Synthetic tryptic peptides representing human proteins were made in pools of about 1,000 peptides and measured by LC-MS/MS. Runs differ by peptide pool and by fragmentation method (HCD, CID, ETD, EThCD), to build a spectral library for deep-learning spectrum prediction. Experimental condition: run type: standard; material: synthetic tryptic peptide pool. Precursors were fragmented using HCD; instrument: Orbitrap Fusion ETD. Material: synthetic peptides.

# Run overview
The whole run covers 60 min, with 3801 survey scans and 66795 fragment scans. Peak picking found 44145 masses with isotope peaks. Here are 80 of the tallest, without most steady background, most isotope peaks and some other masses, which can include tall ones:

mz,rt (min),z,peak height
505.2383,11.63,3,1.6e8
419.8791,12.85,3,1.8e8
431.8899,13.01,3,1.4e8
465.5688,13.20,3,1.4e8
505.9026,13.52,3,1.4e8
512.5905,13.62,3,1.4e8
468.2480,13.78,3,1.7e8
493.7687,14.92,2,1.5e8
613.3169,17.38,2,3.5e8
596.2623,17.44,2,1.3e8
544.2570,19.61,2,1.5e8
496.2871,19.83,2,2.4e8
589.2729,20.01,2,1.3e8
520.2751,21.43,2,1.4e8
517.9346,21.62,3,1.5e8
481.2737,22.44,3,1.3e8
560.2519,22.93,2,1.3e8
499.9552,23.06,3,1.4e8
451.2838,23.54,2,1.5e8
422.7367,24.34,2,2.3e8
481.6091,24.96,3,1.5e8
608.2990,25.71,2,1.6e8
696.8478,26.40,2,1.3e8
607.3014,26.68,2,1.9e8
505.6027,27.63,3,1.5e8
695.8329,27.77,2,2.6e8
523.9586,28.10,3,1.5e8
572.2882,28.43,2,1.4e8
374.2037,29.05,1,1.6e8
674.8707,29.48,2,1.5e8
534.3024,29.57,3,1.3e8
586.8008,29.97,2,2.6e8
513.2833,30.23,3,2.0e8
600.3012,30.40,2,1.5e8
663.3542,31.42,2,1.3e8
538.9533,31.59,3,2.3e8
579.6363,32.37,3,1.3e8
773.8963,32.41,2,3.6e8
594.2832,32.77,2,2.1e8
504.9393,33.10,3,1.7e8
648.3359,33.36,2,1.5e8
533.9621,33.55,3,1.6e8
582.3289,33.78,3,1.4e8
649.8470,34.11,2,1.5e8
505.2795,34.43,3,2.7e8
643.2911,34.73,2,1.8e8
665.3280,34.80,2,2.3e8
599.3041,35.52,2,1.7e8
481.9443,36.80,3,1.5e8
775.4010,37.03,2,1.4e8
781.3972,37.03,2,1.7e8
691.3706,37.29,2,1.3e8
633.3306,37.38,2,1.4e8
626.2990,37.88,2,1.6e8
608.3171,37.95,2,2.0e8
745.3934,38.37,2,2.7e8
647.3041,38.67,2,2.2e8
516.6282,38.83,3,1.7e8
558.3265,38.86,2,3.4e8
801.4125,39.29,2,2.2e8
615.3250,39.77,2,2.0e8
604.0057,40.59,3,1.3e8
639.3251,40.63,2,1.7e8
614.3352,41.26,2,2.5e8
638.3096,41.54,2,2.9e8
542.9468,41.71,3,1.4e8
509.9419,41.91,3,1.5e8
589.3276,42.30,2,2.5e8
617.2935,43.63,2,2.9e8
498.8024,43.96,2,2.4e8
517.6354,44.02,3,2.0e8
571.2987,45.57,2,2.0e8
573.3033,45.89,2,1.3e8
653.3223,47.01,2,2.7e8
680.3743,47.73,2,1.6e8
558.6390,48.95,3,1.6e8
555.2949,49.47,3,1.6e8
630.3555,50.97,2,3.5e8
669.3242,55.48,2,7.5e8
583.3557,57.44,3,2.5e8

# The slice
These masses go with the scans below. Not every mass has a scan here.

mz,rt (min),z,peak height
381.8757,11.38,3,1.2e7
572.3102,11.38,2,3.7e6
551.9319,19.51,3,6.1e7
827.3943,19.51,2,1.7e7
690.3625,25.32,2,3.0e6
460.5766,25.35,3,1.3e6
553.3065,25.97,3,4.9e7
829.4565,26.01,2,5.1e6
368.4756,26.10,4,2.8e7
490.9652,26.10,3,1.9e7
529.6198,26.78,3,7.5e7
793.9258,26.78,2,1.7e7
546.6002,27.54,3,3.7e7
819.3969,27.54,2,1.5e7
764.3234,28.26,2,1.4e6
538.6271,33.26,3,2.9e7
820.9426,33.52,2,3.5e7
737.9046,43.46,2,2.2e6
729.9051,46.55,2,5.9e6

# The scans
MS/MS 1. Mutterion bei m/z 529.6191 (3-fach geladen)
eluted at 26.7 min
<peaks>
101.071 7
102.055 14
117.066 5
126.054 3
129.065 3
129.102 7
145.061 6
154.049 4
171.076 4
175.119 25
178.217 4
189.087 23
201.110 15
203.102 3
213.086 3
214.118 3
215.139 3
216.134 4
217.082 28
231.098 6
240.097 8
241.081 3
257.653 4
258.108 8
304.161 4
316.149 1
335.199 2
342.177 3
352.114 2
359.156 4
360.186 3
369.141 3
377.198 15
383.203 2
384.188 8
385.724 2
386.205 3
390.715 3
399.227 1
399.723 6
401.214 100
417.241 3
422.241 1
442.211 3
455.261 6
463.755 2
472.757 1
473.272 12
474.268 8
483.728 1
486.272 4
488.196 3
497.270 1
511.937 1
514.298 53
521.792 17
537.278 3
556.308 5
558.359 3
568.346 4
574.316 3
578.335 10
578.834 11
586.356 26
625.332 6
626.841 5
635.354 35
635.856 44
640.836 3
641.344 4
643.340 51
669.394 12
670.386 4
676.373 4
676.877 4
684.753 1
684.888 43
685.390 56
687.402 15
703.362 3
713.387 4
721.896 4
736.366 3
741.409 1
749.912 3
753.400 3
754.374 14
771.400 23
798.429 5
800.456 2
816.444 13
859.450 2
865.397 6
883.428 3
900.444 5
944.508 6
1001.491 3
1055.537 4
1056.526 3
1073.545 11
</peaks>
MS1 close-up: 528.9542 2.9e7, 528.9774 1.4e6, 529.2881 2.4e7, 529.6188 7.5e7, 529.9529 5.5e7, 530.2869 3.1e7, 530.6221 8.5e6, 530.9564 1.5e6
First choice: GSSKLITEQELPER, 99%
Identified fragments:
ion	m/z
Q immonium	101.071
E immonium	102.055
a(2)	117.066
b(2)	145.061
y(1)	175.119
y(3)^2	201.110
internal TE-CO	203.102
internal TE-H2O	213.086
internal IT	215.139
internal SK	216.134
internal TE	231.098
internal EQ-H2O	240.097
y(4)^2	257.653
internal EQ	258.108
y(2)	304.161
b(7)-H2O^2	335.199
b(4)-H2O	342.177
internal TEQ	359.156
b(4)	360.186
y(6)-H2O^2	377.198
y(3)-H2O	383.203
y(3)-NH3	384.188
y(6)^2	386.205
b(8)-H2O^2	399.723
y(3)	401.214
y(7)-NH3^2	442.211
b(5)-H2O	455.261
b(9)-H2O^2	463.755
b(9)^2	472.757
b(5)	473.272
b(5) M+1	474.268
internal TEQE	488.196
y(4)-NH3	497.270
y(4)	514.298
b(10)^2	537.278
a(6)	558.359
b(6)-H2O	568.346
b(6)	586.356
y(5)-H2O	625.332
y(5)	643.340
b(7)-H2O	669.394
b(7)-H2O M+1	670.386
b(7)	687.402
y(12)-NH3^2	713.387
y(12)^2	721.896
y(6)-NH3	754.374
y(6)	771.400
b(8)-H2O	798.429
b(8)	816.444
y(7)	900.444
b(9)	944.508
y(8)	1001.491
b(10)-H2O	1055.537
b(10)-NH3	1056.526
b(10)	1073.545

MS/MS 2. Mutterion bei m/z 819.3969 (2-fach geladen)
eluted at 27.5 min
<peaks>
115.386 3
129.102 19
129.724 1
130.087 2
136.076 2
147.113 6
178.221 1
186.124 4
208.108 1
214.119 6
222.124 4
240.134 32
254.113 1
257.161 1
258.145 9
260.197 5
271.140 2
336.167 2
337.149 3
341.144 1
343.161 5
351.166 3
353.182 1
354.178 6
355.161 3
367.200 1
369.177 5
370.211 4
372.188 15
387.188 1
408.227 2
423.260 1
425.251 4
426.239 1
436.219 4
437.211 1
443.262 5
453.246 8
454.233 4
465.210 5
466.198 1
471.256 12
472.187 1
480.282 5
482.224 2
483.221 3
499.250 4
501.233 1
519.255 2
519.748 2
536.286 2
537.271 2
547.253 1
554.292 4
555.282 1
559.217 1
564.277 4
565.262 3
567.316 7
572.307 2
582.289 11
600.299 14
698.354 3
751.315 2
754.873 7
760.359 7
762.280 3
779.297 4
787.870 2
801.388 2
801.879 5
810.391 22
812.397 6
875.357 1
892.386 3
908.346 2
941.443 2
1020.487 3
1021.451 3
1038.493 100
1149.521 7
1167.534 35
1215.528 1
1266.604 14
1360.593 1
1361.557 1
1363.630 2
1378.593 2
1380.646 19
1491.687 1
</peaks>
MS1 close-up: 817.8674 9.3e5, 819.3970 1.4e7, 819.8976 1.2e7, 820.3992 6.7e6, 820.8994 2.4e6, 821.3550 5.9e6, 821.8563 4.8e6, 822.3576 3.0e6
First choice: EKNVEPENMSGYIK, 99%
Identified fragments:
ion	m/z
y(1)-H2O	129.102
y(1)-NH3	130.087
Y immonium	136.076
y(1)	147.113
internal NV-CO	186.124
internal NV	214.119
b(2)-H2O	240.134
b(2)	258.145
y(2)	260.197
internal PEN	341.144
internal NVE	343.161
b(3)-H2O	354.178
b(3)-NH3	355.161
b(3)	372.188
y(3)	423.260
a(4)	443.262
b(4)-H2O	453.246
b(4)-NH3	454.233
b(4)	471.256
internal PENM	472.187
y(4)	480.282
y(9)^2	519.748
internal PENMS	559.217
y(5)	567.316
a(5)	572.307
b(5)-H2O	582.289
b(5)	600.299
y(6)	698.354
y(13)^2	754.873
parent-H2O^2	810.391
y(7)	812.397
y(8)	941.443
y(9)-H2O	1020.487
y(9)	1038.493
y(10)-H2O	1149.521
y(10)	1167.534
b(11)	1215.528
y(11)	1266.604
b(12)-H2O	1360.593
b(12)-NH3	1361.557
y(12)-NH3	1363.630
b(12)	1378.593
y(12)	1380.646
b(13)	1491.687

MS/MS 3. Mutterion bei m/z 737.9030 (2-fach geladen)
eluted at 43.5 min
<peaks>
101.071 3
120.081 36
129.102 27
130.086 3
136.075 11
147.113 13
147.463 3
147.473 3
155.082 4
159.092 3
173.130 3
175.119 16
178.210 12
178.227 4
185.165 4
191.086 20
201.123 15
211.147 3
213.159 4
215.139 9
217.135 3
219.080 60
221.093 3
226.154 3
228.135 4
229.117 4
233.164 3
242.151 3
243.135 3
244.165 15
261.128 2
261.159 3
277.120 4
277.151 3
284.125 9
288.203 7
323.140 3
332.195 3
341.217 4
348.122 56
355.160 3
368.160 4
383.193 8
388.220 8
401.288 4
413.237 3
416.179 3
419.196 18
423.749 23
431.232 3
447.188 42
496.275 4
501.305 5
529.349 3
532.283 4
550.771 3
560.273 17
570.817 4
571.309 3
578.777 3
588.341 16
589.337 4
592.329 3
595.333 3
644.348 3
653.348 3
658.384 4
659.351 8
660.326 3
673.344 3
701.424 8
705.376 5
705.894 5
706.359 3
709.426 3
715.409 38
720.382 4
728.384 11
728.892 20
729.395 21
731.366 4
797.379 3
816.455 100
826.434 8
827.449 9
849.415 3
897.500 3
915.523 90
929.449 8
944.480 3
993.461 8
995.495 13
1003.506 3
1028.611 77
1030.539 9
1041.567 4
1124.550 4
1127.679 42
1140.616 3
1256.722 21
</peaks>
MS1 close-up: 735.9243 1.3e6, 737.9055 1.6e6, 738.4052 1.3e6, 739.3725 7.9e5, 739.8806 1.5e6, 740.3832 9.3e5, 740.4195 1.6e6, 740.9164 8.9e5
First choice: M[+15.9949]AEVLVTGEQLRL, 99%
Identified fragments:
ion	m/z
Q immonium	101.071
b(2)-CH4SO	155.082
internal VT-CO	173.130
internal VL-CO	185.165
a(2)	191.086
internal VT	201.123
internal VL	213.159
b(2)	219.080
internal EV	229.117
internal QL	242.151
b(3)-CH4SO	284.125
y(2)	288.203
b(3)	348.122
b(4)-CH4SO	383.193
y(3)	401.288
internal AEVL	413.237
internal TGEQ	416.179
a(4)	419.196
b(4)	447.188
b(5)-CH4SO	496.275
y(4)	529.349
a(5)	532.283
b(5)	560.273
y(5)	658.384
b(6)	659.351
parent-CH4SO^2	705.894
y(6)	715.409
parent-H2O^2	728.892
parent-NH3^2	729.395
y(7)	816.455
y(8)	915.523
y(9)	1028.611
y(10)	1127.679
y(11)	1256.722

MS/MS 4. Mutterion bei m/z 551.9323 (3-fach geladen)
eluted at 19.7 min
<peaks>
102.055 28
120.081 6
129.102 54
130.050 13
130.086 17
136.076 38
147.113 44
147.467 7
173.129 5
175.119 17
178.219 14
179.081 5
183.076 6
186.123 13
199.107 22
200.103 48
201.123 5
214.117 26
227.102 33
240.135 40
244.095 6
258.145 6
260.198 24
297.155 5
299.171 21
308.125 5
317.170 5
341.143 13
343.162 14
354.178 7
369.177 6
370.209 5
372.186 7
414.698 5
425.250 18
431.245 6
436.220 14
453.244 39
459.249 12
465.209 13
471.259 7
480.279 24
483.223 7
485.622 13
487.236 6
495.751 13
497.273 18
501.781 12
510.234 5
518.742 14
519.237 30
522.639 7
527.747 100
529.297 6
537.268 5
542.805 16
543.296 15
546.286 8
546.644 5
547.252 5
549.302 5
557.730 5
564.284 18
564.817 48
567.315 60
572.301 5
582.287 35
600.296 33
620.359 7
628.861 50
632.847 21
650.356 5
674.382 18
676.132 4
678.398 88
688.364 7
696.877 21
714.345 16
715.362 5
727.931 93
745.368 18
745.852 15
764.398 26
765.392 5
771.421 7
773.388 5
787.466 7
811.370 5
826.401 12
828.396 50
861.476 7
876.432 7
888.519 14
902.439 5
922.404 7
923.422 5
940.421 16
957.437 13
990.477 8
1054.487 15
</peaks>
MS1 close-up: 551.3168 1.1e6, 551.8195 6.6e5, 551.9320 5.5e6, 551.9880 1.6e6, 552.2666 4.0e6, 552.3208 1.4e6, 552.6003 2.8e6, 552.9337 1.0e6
Compared with scan 2, the neutral mass is about 16.00 Da heavier. The peaks in common include scan 2's b(2), b(3), b(4), b(5), y(1), y(2), y(4) and y(5). Moved by the same mass, divided by the ion's charge: that scan's y(6) to 714.345, y(7) to 828.396, y(8) to 957.437, y(9) to 1054.487, y(9)^2 to 527.747.
First choice: EKNVEPENM[+15.9949]SGYIK, 99%
Identified fragments:
ion	m/z
a(1)	102.055
y(1)-H2O	129.102
y(1)-NH3	130.086
Y immonium	136.076
y(1)	147.113
internal NV-CO	186.123
internal EP-CO	199.107
internal NV	214.117
internal EP	227.102
b(2)-H2O	240.135
internal EN	244.095
b(2)	258.145
y(2)	260.198
internal SGY	308.125
internal PEN	341.143
internal NVE	343.162
b(3)-H2O	354.178
b(3)	372.186
y(7)^2	414.698
b(4)-H2O	453.244
b(4)	471.259
y(4)	480.279
y(9)-CH4SO^2	495.751
y(9)-H2O^2	518.742
y(9)-NH3^2	519.237
y(9)^2	527.747
y(5)-H2O	549.302
y(5)	567.315
a(5)	572.301
b(5)-H2O	582.287
b(5)	600.296
y(6)-CH4SO	650.356
y(6)	714.345
y(7)-CH4SO	764.398
y(7)-CH4SO M+1	765.392
y(7)-NH3	811.370
b(7)	826.401
y(7)	828.396
b(8)-H2O	922.404
b(8)-NH3	923.422
b(8)	940.421
y(8)	957.437
y(9)-CH4SO	990.477
y(9)	1054.487

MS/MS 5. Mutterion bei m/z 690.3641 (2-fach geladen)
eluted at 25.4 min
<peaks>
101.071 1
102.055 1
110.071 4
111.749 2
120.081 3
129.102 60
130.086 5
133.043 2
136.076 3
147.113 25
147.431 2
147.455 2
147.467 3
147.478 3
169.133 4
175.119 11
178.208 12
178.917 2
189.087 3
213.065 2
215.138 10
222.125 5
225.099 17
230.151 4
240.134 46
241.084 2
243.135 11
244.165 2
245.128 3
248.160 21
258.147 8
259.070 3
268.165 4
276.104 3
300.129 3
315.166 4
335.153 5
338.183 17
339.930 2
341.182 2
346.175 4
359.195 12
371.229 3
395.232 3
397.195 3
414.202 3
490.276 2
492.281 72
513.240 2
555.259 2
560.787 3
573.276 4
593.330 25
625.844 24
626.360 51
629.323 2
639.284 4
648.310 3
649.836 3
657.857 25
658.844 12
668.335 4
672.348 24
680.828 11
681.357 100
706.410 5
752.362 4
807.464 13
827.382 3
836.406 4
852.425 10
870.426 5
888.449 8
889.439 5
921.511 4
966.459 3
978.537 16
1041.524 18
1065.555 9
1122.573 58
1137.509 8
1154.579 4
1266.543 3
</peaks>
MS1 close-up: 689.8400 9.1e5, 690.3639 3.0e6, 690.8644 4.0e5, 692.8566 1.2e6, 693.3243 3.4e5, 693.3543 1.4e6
First choice: EKGSGNTLTPFTK, 99%
Identified fragments:
ion	m/z
a(1)	102.055
F immonium	120.081
y(1)-H2O	129.102
y(1)-NH3	130.086
y(1)	147.113
internal TL	215.138
a(2)	230.151
b(2)-H2O	240.134
internal PF	245.128
y(2)	248.160
b(2)	258.147
b(3)	315.166
internal TPF	346.175
y(3)	395.232
y(4)	492.281
b(6)-H2O	555.259
b(6)	573.276
y(5)	593.330
y(12)^2	625.844
parent-H2O^2	681.357
y(6)	706.410
y(7)	807.464
b(9)-H2O	870.426
b(9)	888.449
b(9) M+1	889.439
y(8)	921.511
y(9)	978.537
y(10)	1065.555
y(11)	1122.573

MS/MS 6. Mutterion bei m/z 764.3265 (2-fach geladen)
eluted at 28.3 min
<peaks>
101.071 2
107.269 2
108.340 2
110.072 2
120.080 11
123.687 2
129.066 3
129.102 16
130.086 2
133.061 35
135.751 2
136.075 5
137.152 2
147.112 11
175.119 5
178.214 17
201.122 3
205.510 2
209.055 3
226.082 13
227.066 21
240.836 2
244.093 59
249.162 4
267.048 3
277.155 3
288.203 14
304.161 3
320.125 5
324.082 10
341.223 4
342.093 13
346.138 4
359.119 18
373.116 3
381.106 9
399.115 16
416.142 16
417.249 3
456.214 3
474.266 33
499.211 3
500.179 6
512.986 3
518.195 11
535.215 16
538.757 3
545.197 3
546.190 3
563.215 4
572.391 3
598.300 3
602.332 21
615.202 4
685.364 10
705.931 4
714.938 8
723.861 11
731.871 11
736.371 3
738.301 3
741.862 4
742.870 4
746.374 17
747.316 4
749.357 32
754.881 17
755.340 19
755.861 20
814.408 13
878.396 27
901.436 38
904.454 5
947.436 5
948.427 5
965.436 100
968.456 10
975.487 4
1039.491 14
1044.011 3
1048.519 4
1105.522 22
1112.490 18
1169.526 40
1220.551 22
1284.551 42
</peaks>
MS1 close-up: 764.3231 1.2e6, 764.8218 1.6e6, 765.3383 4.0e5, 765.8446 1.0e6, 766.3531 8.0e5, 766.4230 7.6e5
First choice: DQDGFSEM[+15.9949]QGERL, 99%
Identified fragments:
ion	m/z
Q immonium	101.071
F immonium	120.080
b(2)-H2O	226.082
b(2)-NH3	227.066
b(2)	244.093
y(2)	288.203
internal DGF	320.125
b(3)-NH3	342.093
b(3)	359.119
b(4)-NH3	399.115
b(4)	416.142
y(3)	417.249
y(4)	474.266
a(5)	535.215
b(5)-H2O	545.197
b(5)-NH3	546.190
b(5)	563.215
y(5)	602.332
y(6)-CH4SO	685.364
y(6)	749.357
y(7)-CH4SO	814.408
y(7)	878.396
y(8)-CH4SO	901.436
y(8)-H2O	947.436
y(8)-H2O M+1	948.427
y(8)	965.436
y(9)-CH4SO	1048.519
y(10)-CH4SO	1105.522
y(9)	1112.490
y(10)	1169.526
y(11)-CH4SO	1220.551
y(11)	1284.551

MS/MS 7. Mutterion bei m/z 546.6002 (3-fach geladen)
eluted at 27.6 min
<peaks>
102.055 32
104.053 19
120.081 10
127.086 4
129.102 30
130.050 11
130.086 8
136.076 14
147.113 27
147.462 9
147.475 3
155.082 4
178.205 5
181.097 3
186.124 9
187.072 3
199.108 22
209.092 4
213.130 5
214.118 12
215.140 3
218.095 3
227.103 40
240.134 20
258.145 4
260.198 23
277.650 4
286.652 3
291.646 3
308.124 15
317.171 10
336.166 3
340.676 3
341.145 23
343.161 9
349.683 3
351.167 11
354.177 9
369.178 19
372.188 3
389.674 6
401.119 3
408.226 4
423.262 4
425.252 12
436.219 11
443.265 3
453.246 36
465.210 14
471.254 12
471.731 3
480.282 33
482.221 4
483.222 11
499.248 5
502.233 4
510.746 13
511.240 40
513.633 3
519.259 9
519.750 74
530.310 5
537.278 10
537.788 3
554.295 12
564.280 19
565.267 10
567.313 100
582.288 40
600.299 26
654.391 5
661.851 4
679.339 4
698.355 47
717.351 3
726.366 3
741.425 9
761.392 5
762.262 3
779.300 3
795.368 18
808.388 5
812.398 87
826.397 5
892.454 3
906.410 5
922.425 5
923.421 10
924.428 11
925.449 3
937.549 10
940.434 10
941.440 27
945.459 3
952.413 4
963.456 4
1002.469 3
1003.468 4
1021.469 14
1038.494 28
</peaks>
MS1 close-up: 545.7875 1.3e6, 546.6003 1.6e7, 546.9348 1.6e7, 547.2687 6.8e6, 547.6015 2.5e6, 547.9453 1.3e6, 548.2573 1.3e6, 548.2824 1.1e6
Same neutral mass as scan 2, at another charge and at about the same time. Recurring here: scan 2's y(3), y(4), y(5), y(6), y(7), y(8), y(9) and y(9)^2.
First choice: EKNVEPENMSGYIK, 99%
Identified fragments:
ion	m/z
a(1)	102.055
M immonium	104.053
y(1)-H2O	129.102
y(1)-NH3	130.086
Y immonium	136.076
y(1)	147.113
internal NV-CO	186.124
internal EP-CO	199.108
internal EP-H2O	209.092
internal NV	214.118
internal EP	227.103
b(2)-H2O	240.134
b(2)	258.145
y(2)	260.198
b(5)-H2O^2	291.646
internal SGY	308.124
internal PEN	341.145
internal NVE	343.161
y(6)^2	349.683
b(3)-H2O	354.177
b(3)	372.188
y(3)	423.262
a(4)	443.265
b(4)-H2O	453.246
b(4)	471.254
y(4)	480.282
y(9)-H2O^2	510.746
y(9)-NH3^2	511.240
y(9)^2	519.750
y(5)	567.313
b(5)-H2O	582.288
b(5)	600.299
b(6)-H2O	679.339
y(6)	698.355
y(7)-NH3	795.368
b(7)-H2O	808.388
y(7)	812.398
b(7)	826.397
b(8)-H2O	922.425
b(8)	940.434
y(8)	941.440
y(9)-NH3	1021.469
y(9)	1038.494

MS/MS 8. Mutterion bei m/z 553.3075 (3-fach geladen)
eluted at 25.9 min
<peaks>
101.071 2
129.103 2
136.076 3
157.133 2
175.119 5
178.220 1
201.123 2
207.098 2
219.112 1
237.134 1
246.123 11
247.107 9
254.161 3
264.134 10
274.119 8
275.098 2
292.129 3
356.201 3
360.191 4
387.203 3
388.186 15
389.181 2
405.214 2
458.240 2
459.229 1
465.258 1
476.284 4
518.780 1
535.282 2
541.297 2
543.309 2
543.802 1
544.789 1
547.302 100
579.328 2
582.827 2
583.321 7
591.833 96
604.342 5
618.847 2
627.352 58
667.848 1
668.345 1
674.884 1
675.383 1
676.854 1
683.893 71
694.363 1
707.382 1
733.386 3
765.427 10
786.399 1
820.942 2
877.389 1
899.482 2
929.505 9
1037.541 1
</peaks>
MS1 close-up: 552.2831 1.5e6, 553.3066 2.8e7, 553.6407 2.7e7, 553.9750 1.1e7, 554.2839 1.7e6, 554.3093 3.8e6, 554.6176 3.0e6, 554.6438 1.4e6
First choice: QYLAPRPVEQSTIR, 99%
Identified fragments:
ion	m/z
a(1)	101.071
Y immonium	136.076
y(1)	175.119
internal PR	254.161
a(2)	264.134
b(2)-H2O	274.119
b(2)	292.129
b(6)-H2O^2	356.201
b(3)-H2O	387.203
b(3)-NH3	388.186
b(3)	405.214
b(4)-H2O	458.240
b(4)-NH3	459.229
y(8)^2	465.258
y(4)	476.284
b(9)-H2O^2	518.780
y(9)^2	543.309
y(9)^2 M+1	543.802
parent-H2O^3	547.302
internal PRPVE	579.328
y(5)	604.342
y(11)-NH3^2	618.847
y(11)^2	627.352
y(12)-H2O^2	674.884
y(12)-NH3^2	675.383
b(12)-H2O^2	676.854
y(12)^2	683.893
internal PRPVEQ	707.382
y(6)	733.386
y(13)^2	765.427
y(8)	929.505
b(9)-NH3	1037.541

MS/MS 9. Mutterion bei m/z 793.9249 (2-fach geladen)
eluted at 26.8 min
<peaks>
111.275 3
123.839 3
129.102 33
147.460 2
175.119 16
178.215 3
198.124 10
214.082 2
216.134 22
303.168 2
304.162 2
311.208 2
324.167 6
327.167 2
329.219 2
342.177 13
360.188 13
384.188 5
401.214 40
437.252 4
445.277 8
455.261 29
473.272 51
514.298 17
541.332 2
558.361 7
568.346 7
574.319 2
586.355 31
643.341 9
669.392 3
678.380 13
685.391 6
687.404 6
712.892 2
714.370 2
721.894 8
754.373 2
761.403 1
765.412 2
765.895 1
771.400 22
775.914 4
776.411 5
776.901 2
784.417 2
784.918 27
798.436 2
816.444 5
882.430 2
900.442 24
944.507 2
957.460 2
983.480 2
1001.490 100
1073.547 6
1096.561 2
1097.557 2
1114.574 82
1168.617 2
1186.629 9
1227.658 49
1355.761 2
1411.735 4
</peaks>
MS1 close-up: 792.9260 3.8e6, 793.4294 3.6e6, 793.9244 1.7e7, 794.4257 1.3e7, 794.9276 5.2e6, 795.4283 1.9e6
The same neutral mass as scan 1, at another charge and at about the same time. The peaks in common include that scan's y(2), y(3), y(4), y(5), y(6), y(7), y(8) and y(12)^2.
First choice: GSSKLITEQELPER, 99%
Identified fragments:
ion	m/z
y(1)	175.119
internal SK-H2O	198.124
b(3)-H2O	214.082
internal SK	216.134
internal SSK	303.168
y(2)	304.162
internal SKL-H2O	311.208
internal SKL	329.219
b(4)-H2O	342.177
b(4)	360.188
y(3)-NH3	384.188
y(3)	401.214
a(5)	445.277
b(5)-H2O	455.261
b(5)	473.272
y(4)	514.298
a(6)	558.361
b(6)-H2O	568.346
b(6)	586.355
y(5)	643.341
b(7)-H2O	669.392
y(11)^2	678.380
b(7)	687.404
y(12)-H2O^2	712.892
y(12)^2	721.894
y(6)-NH3	754.373
y(13)^2	765.412
y(6)	771.400
parent-H2O^2	784.918
b(8)-H2O	798.436
b(8)	816.444
y(7)-H2O	882.430
y(7)	900.442
b(9)	944.507
y(8)-H2O	983.480
y(8)	1001.490
b(10)	1073.547
y(9)-H2O	1096.561
y(9)-NH3	1097.557
y(9)	1114.574
b(11)-H2O	1168.617
b(11)	1186.629
y(10)	1227.658
y(11)	1355.761

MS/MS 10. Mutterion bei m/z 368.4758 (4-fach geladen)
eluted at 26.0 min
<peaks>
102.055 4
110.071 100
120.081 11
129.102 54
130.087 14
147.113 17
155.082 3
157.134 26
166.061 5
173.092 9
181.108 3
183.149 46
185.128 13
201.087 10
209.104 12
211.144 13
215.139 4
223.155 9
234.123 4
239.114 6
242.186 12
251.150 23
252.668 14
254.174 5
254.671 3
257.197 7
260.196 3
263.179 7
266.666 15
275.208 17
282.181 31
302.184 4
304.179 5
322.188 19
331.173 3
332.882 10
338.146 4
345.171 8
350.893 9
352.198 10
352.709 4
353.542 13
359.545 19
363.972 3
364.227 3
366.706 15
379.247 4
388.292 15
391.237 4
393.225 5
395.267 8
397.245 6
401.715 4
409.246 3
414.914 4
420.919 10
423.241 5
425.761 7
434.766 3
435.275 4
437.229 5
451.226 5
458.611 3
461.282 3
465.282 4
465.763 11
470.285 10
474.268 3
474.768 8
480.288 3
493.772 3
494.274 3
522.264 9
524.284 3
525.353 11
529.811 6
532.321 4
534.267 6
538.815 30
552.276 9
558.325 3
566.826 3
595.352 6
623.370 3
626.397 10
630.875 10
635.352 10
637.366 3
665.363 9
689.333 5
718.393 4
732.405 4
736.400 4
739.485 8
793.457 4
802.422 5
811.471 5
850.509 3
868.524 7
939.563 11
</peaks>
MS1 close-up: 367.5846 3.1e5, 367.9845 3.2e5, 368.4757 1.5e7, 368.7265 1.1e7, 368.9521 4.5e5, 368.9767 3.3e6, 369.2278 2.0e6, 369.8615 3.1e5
First choice: PIALHAELTHLKK, 99%
Identified fragments:
ion	m/z
E immonium	102.055
H immonium	110.071
y(1)-H2O	129.102
y(1)-NH3	130.087
y(1)	147.113
internal IA-CO	157.134
internal AE-CO	173.092
internal HA-CO	181.108
a(2)	183.149
internal IA	185.128
internal AE	201.087
internal HA	209.104
b(2)	211.144
internal LT	215.139
internal LH-CO	223.155
internal TH	239.114
internal LK	242.186
internal LH	251.150
y(2)-H2O	257.197
y(4)^2	263.179
b(5)^2	266.666
y(2)	275.208
b(3)	282.181
b(6)^2	302.184
internal ALH	322.188
internal HAE	338.146
internal LTH	352.198
y(9)^3	359.545
parent-H2O^4	363.972
parent-H2O^4 M+1	364.227
b(7)^2	366.706
internal HLK	379.247
y(3)	388.292
internal ALHA	393.225
b(4)	395.267
y(11)^3	420.919
y(7)-H2O^2	425.761
y(7)^2	434.766
internal IALH	435.275
internal LHAE	451.226
y(12)^3	458.611
y(8)-H2O^2	461.282
internal LTHL	465.282
y(8)^2	470.285
internal THLK	480.288
y(4)	525.353
y(9)-H2O^2	529.811
b(5)	532.321
y(9)^2	538.815
y(10)^2	595.352
y(5)	626.397
y(11)^2	630.875
b(7)	732.405
y(6)	739.485
y(7)-H2O	850.509
y(7)	868.524
y(8)	939.563

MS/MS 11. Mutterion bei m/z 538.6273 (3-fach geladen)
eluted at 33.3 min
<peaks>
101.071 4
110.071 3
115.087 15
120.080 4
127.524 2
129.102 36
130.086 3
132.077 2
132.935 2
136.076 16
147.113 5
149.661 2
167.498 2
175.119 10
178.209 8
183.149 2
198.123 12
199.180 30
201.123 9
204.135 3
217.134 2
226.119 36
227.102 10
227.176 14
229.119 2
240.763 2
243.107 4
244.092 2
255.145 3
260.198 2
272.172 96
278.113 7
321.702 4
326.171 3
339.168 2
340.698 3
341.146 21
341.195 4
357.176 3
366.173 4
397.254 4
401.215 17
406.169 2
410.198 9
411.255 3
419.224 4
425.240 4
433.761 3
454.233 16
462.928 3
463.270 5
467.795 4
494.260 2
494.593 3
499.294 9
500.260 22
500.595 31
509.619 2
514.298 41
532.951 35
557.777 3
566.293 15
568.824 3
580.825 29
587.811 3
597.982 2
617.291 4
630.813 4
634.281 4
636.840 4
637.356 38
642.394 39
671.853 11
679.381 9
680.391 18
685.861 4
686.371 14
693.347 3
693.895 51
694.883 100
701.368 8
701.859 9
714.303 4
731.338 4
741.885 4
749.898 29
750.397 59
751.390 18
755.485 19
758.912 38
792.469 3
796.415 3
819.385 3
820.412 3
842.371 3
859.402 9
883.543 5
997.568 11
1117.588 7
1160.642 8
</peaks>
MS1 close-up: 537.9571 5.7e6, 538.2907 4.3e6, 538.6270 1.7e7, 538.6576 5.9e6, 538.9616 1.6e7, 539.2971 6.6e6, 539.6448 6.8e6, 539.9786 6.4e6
First choice: PQDIYNQLKIEPR, 99%
Identified fragments:
ion	m/z
Q immonium	101.071
Y immonium	136.076
y(1)	175.119
a(2)	198.123
internal DI-CO	201.123
b(2)	226.119
internal EP	227.102
internal DI	229.119
internal NQ	243.107
internal QD	244.092
y(2)-NH3	255.145
y(2)	272.172
internal YN	278.113
y(5)^2	321.702
b(3)	341.146
internal QDI	357.176
y(3)	401.215
internal YNQ	406.169
y(10)^3	425.240
y(7)-NH3^2	433.761
b(4)	454.233
y(8)^2	499.294
y(4)	514.298
parent-NH3^3	532.951
y(9)^2	580.825
b(5)	617.291
y(5)	642.394
b(11)^2	671.853
y(11)-NH3^2	686.371
y(11)^2	694.883
b(6)-NH3	714.303
b(6)	731.338
y(12)-H2O^2	749.898
y(12)-NH3^2	750.397
y(6)	755.485
y(12)^2	758.912
b(7)-NH3	842.371
b(7)	859.402
y(7)	883.543
y(8)	997.568
y(9)	1160.642

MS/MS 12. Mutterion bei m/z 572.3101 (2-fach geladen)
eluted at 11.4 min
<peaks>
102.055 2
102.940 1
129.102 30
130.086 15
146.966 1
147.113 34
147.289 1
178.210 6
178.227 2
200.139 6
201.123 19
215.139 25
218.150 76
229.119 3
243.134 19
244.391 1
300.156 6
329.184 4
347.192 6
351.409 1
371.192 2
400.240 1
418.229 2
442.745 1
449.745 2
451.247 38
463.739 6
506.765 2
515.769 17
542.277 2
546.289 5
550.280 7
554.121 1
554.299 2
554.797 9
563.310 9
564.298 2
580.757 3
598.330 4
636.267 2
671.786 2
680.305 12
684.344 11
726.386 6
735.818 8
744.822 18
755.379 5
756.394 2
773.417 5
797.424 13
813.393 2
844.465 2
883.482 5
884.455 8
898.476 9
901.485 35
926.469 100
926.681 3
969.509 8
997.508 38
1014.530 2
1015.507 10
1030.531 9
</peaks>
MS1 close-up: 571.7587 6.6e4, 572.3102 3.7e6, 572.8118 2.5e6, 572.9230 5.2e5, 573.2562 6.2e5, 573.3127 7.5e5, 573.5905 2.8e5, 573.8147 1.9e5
First choice: LEGAARGAAEAK, 99%
Identified fragments:
ion	m/z
E immonium	102.055
y(1)-H2O	129.102
y(1)-NH3	130.086
y(1)	147.113
y(2)-H2O	200.139
y(2)-NH3	201.123
a(2)	215.139
y(2)	218.150
b(2)	243.134
b(3)	300.156
y(3)-H2O	329.184
y(3)	347.192
b(4)	371.192
y(4)	418.229
y(10)^2	451.247
b(10)^2	463.739
y(11)-H2O^2	506.765
y(11)^2	515.769
y(6)	546.289
parent-H2O^2	563.310
b(6)	598.330
b(8)	726.386
y(8)-NH3	756.394
b(9)	797.424
y(9)	844.465
y(10)-H2O	883.482
y(10)-NH3	884.455
a(10)	898.476
y(10)	901.485
b(10)	926.469
a(11)	969.509
b(11)	997.508
y(11)	1030.531

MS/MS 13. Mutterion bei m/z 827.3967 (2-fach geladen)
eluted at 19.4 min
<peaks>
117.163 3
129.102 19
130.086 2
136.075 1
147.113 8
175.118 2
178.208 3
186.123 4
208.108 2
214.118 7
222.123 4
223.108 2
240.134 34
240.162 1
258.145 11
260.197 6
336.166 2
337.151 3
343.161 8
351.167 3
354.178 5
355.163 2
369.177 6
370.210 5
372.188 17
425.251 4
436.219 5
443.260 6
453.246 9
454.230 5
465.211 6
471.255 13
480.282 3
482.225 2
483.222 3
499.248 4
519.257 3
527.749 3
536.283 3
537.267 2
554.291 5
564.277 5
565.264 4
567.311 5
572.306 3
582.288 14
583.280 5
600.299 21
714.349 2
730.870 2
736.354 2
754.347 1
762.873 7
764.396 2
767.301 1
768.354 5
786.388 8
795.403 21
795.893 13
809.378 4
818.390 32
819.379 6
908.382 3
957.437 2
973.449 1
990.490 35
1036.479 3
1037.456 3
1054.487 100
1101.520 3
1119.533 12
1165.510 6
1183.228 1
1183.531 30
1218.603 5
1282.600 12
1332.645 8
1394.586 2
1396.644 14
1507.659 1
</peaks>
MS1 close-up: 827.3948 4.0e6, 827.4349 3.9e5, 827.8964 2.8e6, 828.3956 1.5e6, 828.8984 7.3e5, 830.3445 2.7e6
Same neutral mass as scan 4, in a different charge state and at about the same time. Recurring here: that scan's y(1), y(2), y(4), y(5), y(6), y(8), y(9) and y(9)^2.
First choice: EKNVEPENM[+15.9949]SGYIK, 99%
Identified fragments:
ion	m/z
y(1)-H2O	129.102
y(1)-NH3	130.086
Y immonium	136.075
y(1)	147.113
internal NV-CO	186.123
internal NV	214.118
b(2)-H2O	240.134
b(2)	258.145
y(2)	260.197
internal NVE	343.161
b(3)-H2O	354.178
b(3)-NH3	355.163
b(3)	372.188
a(4)	443.260
b(4)-H2O	453.246
b(4)-NH3	454.230
b(4)	471.255
y(4)	480.282
y(9)^2	527.749
y(5)	567.311
a(5)	572.306
b(5)-H2O	582.288
b(5)	600.299
y(6)	714.349
y(13)-CH4SO^2	730.870
b(13)^2	754.347
y(13)^2	762.873
y(7)-CH4SO	764.396
parent-CH4SO^2	795.403
parent-CH4SO^2 M+1	795.893
parent-H2O^2	818.390
y(8)	957.437
y(9)-CH4SO	990.490
y(9)-H2O	1036.479
y(9)-NH3	1037.456
y(9)	1054.487
y(10)-CH4SO	1119.533
y(10)-H2O	1165.510
y(10)	1183.531
y(11)-CH4SO	1218.603
y(11)	1282.600
y(12)-CH4SO	1332.645
b(12)	1394.586
y(12)	1396.644

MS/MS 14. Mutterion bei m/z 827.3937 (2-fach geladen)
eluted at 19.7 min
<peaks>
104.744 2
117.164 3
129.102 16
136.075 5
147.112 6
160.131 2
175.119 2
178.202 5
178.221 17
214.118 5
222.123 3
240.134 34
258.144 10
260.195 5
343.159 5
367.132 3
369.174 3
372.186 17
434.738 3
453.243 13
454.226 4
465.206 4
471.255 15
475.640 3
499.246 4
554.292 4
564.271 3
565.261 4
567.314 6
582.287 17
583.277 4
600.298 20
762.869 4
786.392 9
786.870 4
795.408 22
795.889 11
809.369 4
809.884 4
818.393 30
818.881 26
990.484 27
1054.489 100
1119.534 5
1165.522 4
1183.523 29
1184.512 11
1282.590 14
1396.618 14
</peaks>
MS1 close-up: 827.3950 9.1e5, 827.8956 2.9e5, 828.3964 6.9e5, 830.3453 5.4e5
The same neutral mass as scan 4, at another charge and at about the same time. Recurring here: scan 4's b(2), b(3), b(4), b(5), y(1), y(2), y(5) and y(9).
First choice: EKNVEPENM[+15.9949]SGYIK, 99%
Identified fragments:
ion	m/z
y(1)-H2O	129.102
Y immonium	136.075
y(1)	147.112
internal NV	214.118
b(2)-H2O	240.134
b(2)	258.144
y(2)	260.195
internal NVE	343.159
b(3)	372.186
b(4)-H2O	453.243
b(4)-NH3	454.226
b(4)	471.255
y(5)	567.314
b(5)-H2O	582.287
b(5)-NH3	583.277
b(5)	600.298
y(13)^2	762.869
b(7)-NH3	809.369
parent-H2O^2	818.393
parent-NH3^2	818.881
y(9)-CH4SO	990.484
y(9)	1054.489
y(10)-CH4SO	1119.534
y(10)-H2O	1165.522
y(10)	1183.523
y(10) M+1	1184.512
y(11)	1282.590
y(12)	1396.618

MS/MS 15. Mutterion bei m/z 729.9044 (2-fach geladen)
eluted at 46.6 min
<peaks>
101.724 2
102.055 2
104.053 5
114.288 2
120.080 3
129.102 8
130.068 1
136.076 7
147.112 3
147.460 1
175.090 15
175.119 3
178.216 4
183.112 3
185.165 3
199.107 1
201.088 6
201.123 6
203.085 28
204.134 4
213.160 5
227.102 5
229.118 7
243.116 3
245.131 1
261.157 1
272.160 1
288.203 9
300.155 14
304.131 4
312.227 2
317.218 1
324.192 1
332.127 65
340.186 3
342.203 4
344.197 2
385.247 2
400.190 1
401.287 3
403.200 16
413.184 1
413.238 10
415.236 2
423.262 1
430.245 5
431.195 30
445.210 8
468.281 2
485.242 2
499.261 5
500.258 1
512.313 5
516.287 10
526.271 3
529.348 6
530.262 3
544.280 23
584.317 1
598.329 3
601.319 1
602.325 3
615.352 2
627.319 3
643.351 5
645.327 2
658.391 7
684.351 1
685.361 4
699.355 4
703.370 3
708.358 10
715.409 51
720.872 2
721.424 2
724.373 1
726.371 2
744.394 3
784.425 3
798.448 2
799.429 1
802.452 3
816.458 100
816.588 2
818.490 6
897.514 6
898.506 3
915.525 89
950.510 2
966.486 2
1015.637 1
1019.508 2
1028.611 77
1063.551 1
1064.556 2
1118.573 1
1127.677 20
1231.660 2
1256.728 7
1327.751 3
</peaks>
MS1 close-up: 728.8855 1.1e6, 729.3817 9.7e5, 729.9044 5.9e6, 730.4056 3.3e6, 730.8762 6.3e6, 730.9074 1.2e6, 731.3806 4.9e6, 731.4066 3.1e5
Against scan 3, the neutral mass is about 16.00 Da lighter. Recurring here: scan 3's y(4), y(5), y(6), y(7), y(8), y(9), y(10) and y(11). Shifted by that mass: scan 3's b(2) to 203.085, b(3) to 332.127, b(4) to 431.195, b(5) to 544.280, b(6) to 643.351.
First choice: MAEVLVTGEQLRL, 99%
Identified fragments:
ion	m/z
E immonium	102.055
M immonium	104.053
a(2)	175.090
internal VT-H2O	183.112
internal VL-CO	185.165
internal AE	201.088
internal VT	201.123
b(2)	203.085
internal VL	213.160
internal EV	229.118
y(2)	288.203
internal AEV	300.155
a(3)	304.131
internal VLV	312.227
internal EVL-H2O	324.192
b(3)	332.127
internal EVL	342.203
y(3)	401.287
a(4)	403.200
b(4)-H2O	413.184
internal AEVL	413.238
b(4)	431.195
a(5)	516.287
b(5)-H2O	526.271
y(4)	529.348
b(5)	544.280
a(6)	615.352
b(6)	643.351
y(5)	658.391
y(6)	715.409
b(7)	744.394
y(7)-H2O	798.448
y(7)-NH3	799.429
y(7)	816.458
y(8)-H2O	897.514
y(8)-NH3	898.506
y(8)	915.525
y(9)	1028.611
y(10)	1127.677
y(11)	1256.728

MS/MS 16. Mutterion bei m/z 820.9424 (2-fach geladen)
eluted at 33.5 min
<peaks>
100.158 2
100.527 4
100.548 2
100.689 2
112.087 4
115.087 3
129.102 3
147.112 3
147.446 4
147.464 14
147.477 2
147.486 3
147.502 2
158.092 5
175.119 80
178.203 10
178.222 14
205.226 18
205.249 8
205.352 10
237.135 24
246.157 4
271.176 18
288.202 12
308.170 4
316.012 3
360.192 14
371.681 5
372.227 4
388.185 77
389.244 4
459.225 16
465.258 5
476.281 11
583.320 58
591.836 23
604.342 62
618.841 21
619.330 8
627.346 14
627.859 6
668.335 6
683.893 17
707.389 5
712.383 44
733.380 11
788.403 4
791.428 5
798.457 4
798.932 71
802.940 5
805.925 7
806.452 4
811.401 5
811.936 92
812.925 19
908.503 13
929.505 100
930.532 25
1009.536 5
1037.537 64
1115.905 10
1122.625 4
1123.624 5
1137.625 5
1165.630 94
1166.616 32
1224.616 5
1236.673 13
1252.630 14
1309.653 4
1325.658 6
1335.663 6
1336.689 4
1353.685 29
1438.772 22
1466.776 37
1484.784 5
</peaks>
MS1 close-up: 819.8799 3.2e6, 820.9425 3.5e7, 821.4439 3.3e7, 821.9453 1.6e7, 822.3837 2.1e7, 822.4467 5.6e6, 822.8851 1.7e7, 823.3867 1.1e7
Compared with scan 8, the neutral mass is about 17.03 Da lighter. Shared peaks include scan 8's y(1), y(4), y(5), y(6), y(8), y(8)^2, y(11)^2 and y(12)^2. Moved by the same mass: scan 8's b(3) to 388.185.
First choice: [-17.0265]-QYLAPRPVEQSTIR, 99%
Identified fragments:
ion	m/z
R-NH3 immonium	112.087
y(1)-NH3	158.092
y(1)	175.119
y(2)-NH3	271.176
y(2)	288.202
a(3)	360.192
y(3)-NH3	372.227
b(3)	388.185
y(3)	389.244
b(4)	459.225
y(8)^2	465.258
y(4)	476.281
y(10)^2	591.836
y(5)	604.342
y(11)-NH3^2	618.841
y(11)^2	627.346
b(12)-H2O^2	668.335
y(12)^2	683.893
internal PRPVEQ	707.389
b(6)	712.383
y(6)	733.380
b(7)-H2O	791.428
parent-H2O^2	811.936
b(8)	908.503
y(8)	929.505
a(9)	1009.536
b(9)	1037.537
b(10)	1165.630
b(10) M+1	1166.616
y(11)-NH3	1236.673
b(11)	1252.630
b(12)-H2O	1335.663
b(12)-NH3	1336.689
b(12)	1353.685
a(13)	1438.772
b(13)	1466.776

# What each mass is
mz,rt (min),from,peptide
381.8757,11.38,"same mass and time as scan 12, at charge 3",LEGAARGAAEAK
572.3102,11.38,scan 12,LEGAARGAAEAK
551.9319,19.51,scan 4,EKNVEPENM[+15.9949]SGYIK
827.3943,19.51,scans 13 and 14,EKNVEPENM[+15.9949]SGYIK
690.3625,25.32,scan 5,EKGSGNTLTPFTK
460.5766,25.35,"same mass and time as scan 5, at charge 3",EKGSGNTLTPFTK
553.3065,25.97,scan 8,QYLAPRPVEQSTIR
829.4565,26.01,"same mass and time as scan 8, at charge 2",QYLAPRPVEQSTIR
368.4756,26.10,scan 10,PIALHAELTHLKK
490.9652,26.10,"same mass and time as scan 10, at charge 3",PIALHAELTHLKK
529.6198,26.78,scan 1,GSSKLITEQELPER
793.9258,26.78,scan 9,GSSKLITEQELPER
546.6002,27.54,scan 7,EKNVEPENMSGYIK
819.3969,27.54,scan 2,EKNVEPENMSGYIK
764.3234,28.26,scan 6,DQDGFSEM[+15.9949]QGERL
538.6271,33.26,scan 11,PQDIYNQLKIEPR
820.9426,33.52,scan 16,[-17.0265]-QYLAPRPVEQSTIR
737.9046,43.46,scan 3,M[+15.9949]AEVLVTGEQLRL
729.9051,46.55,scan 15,MAEVLVTGEQLRL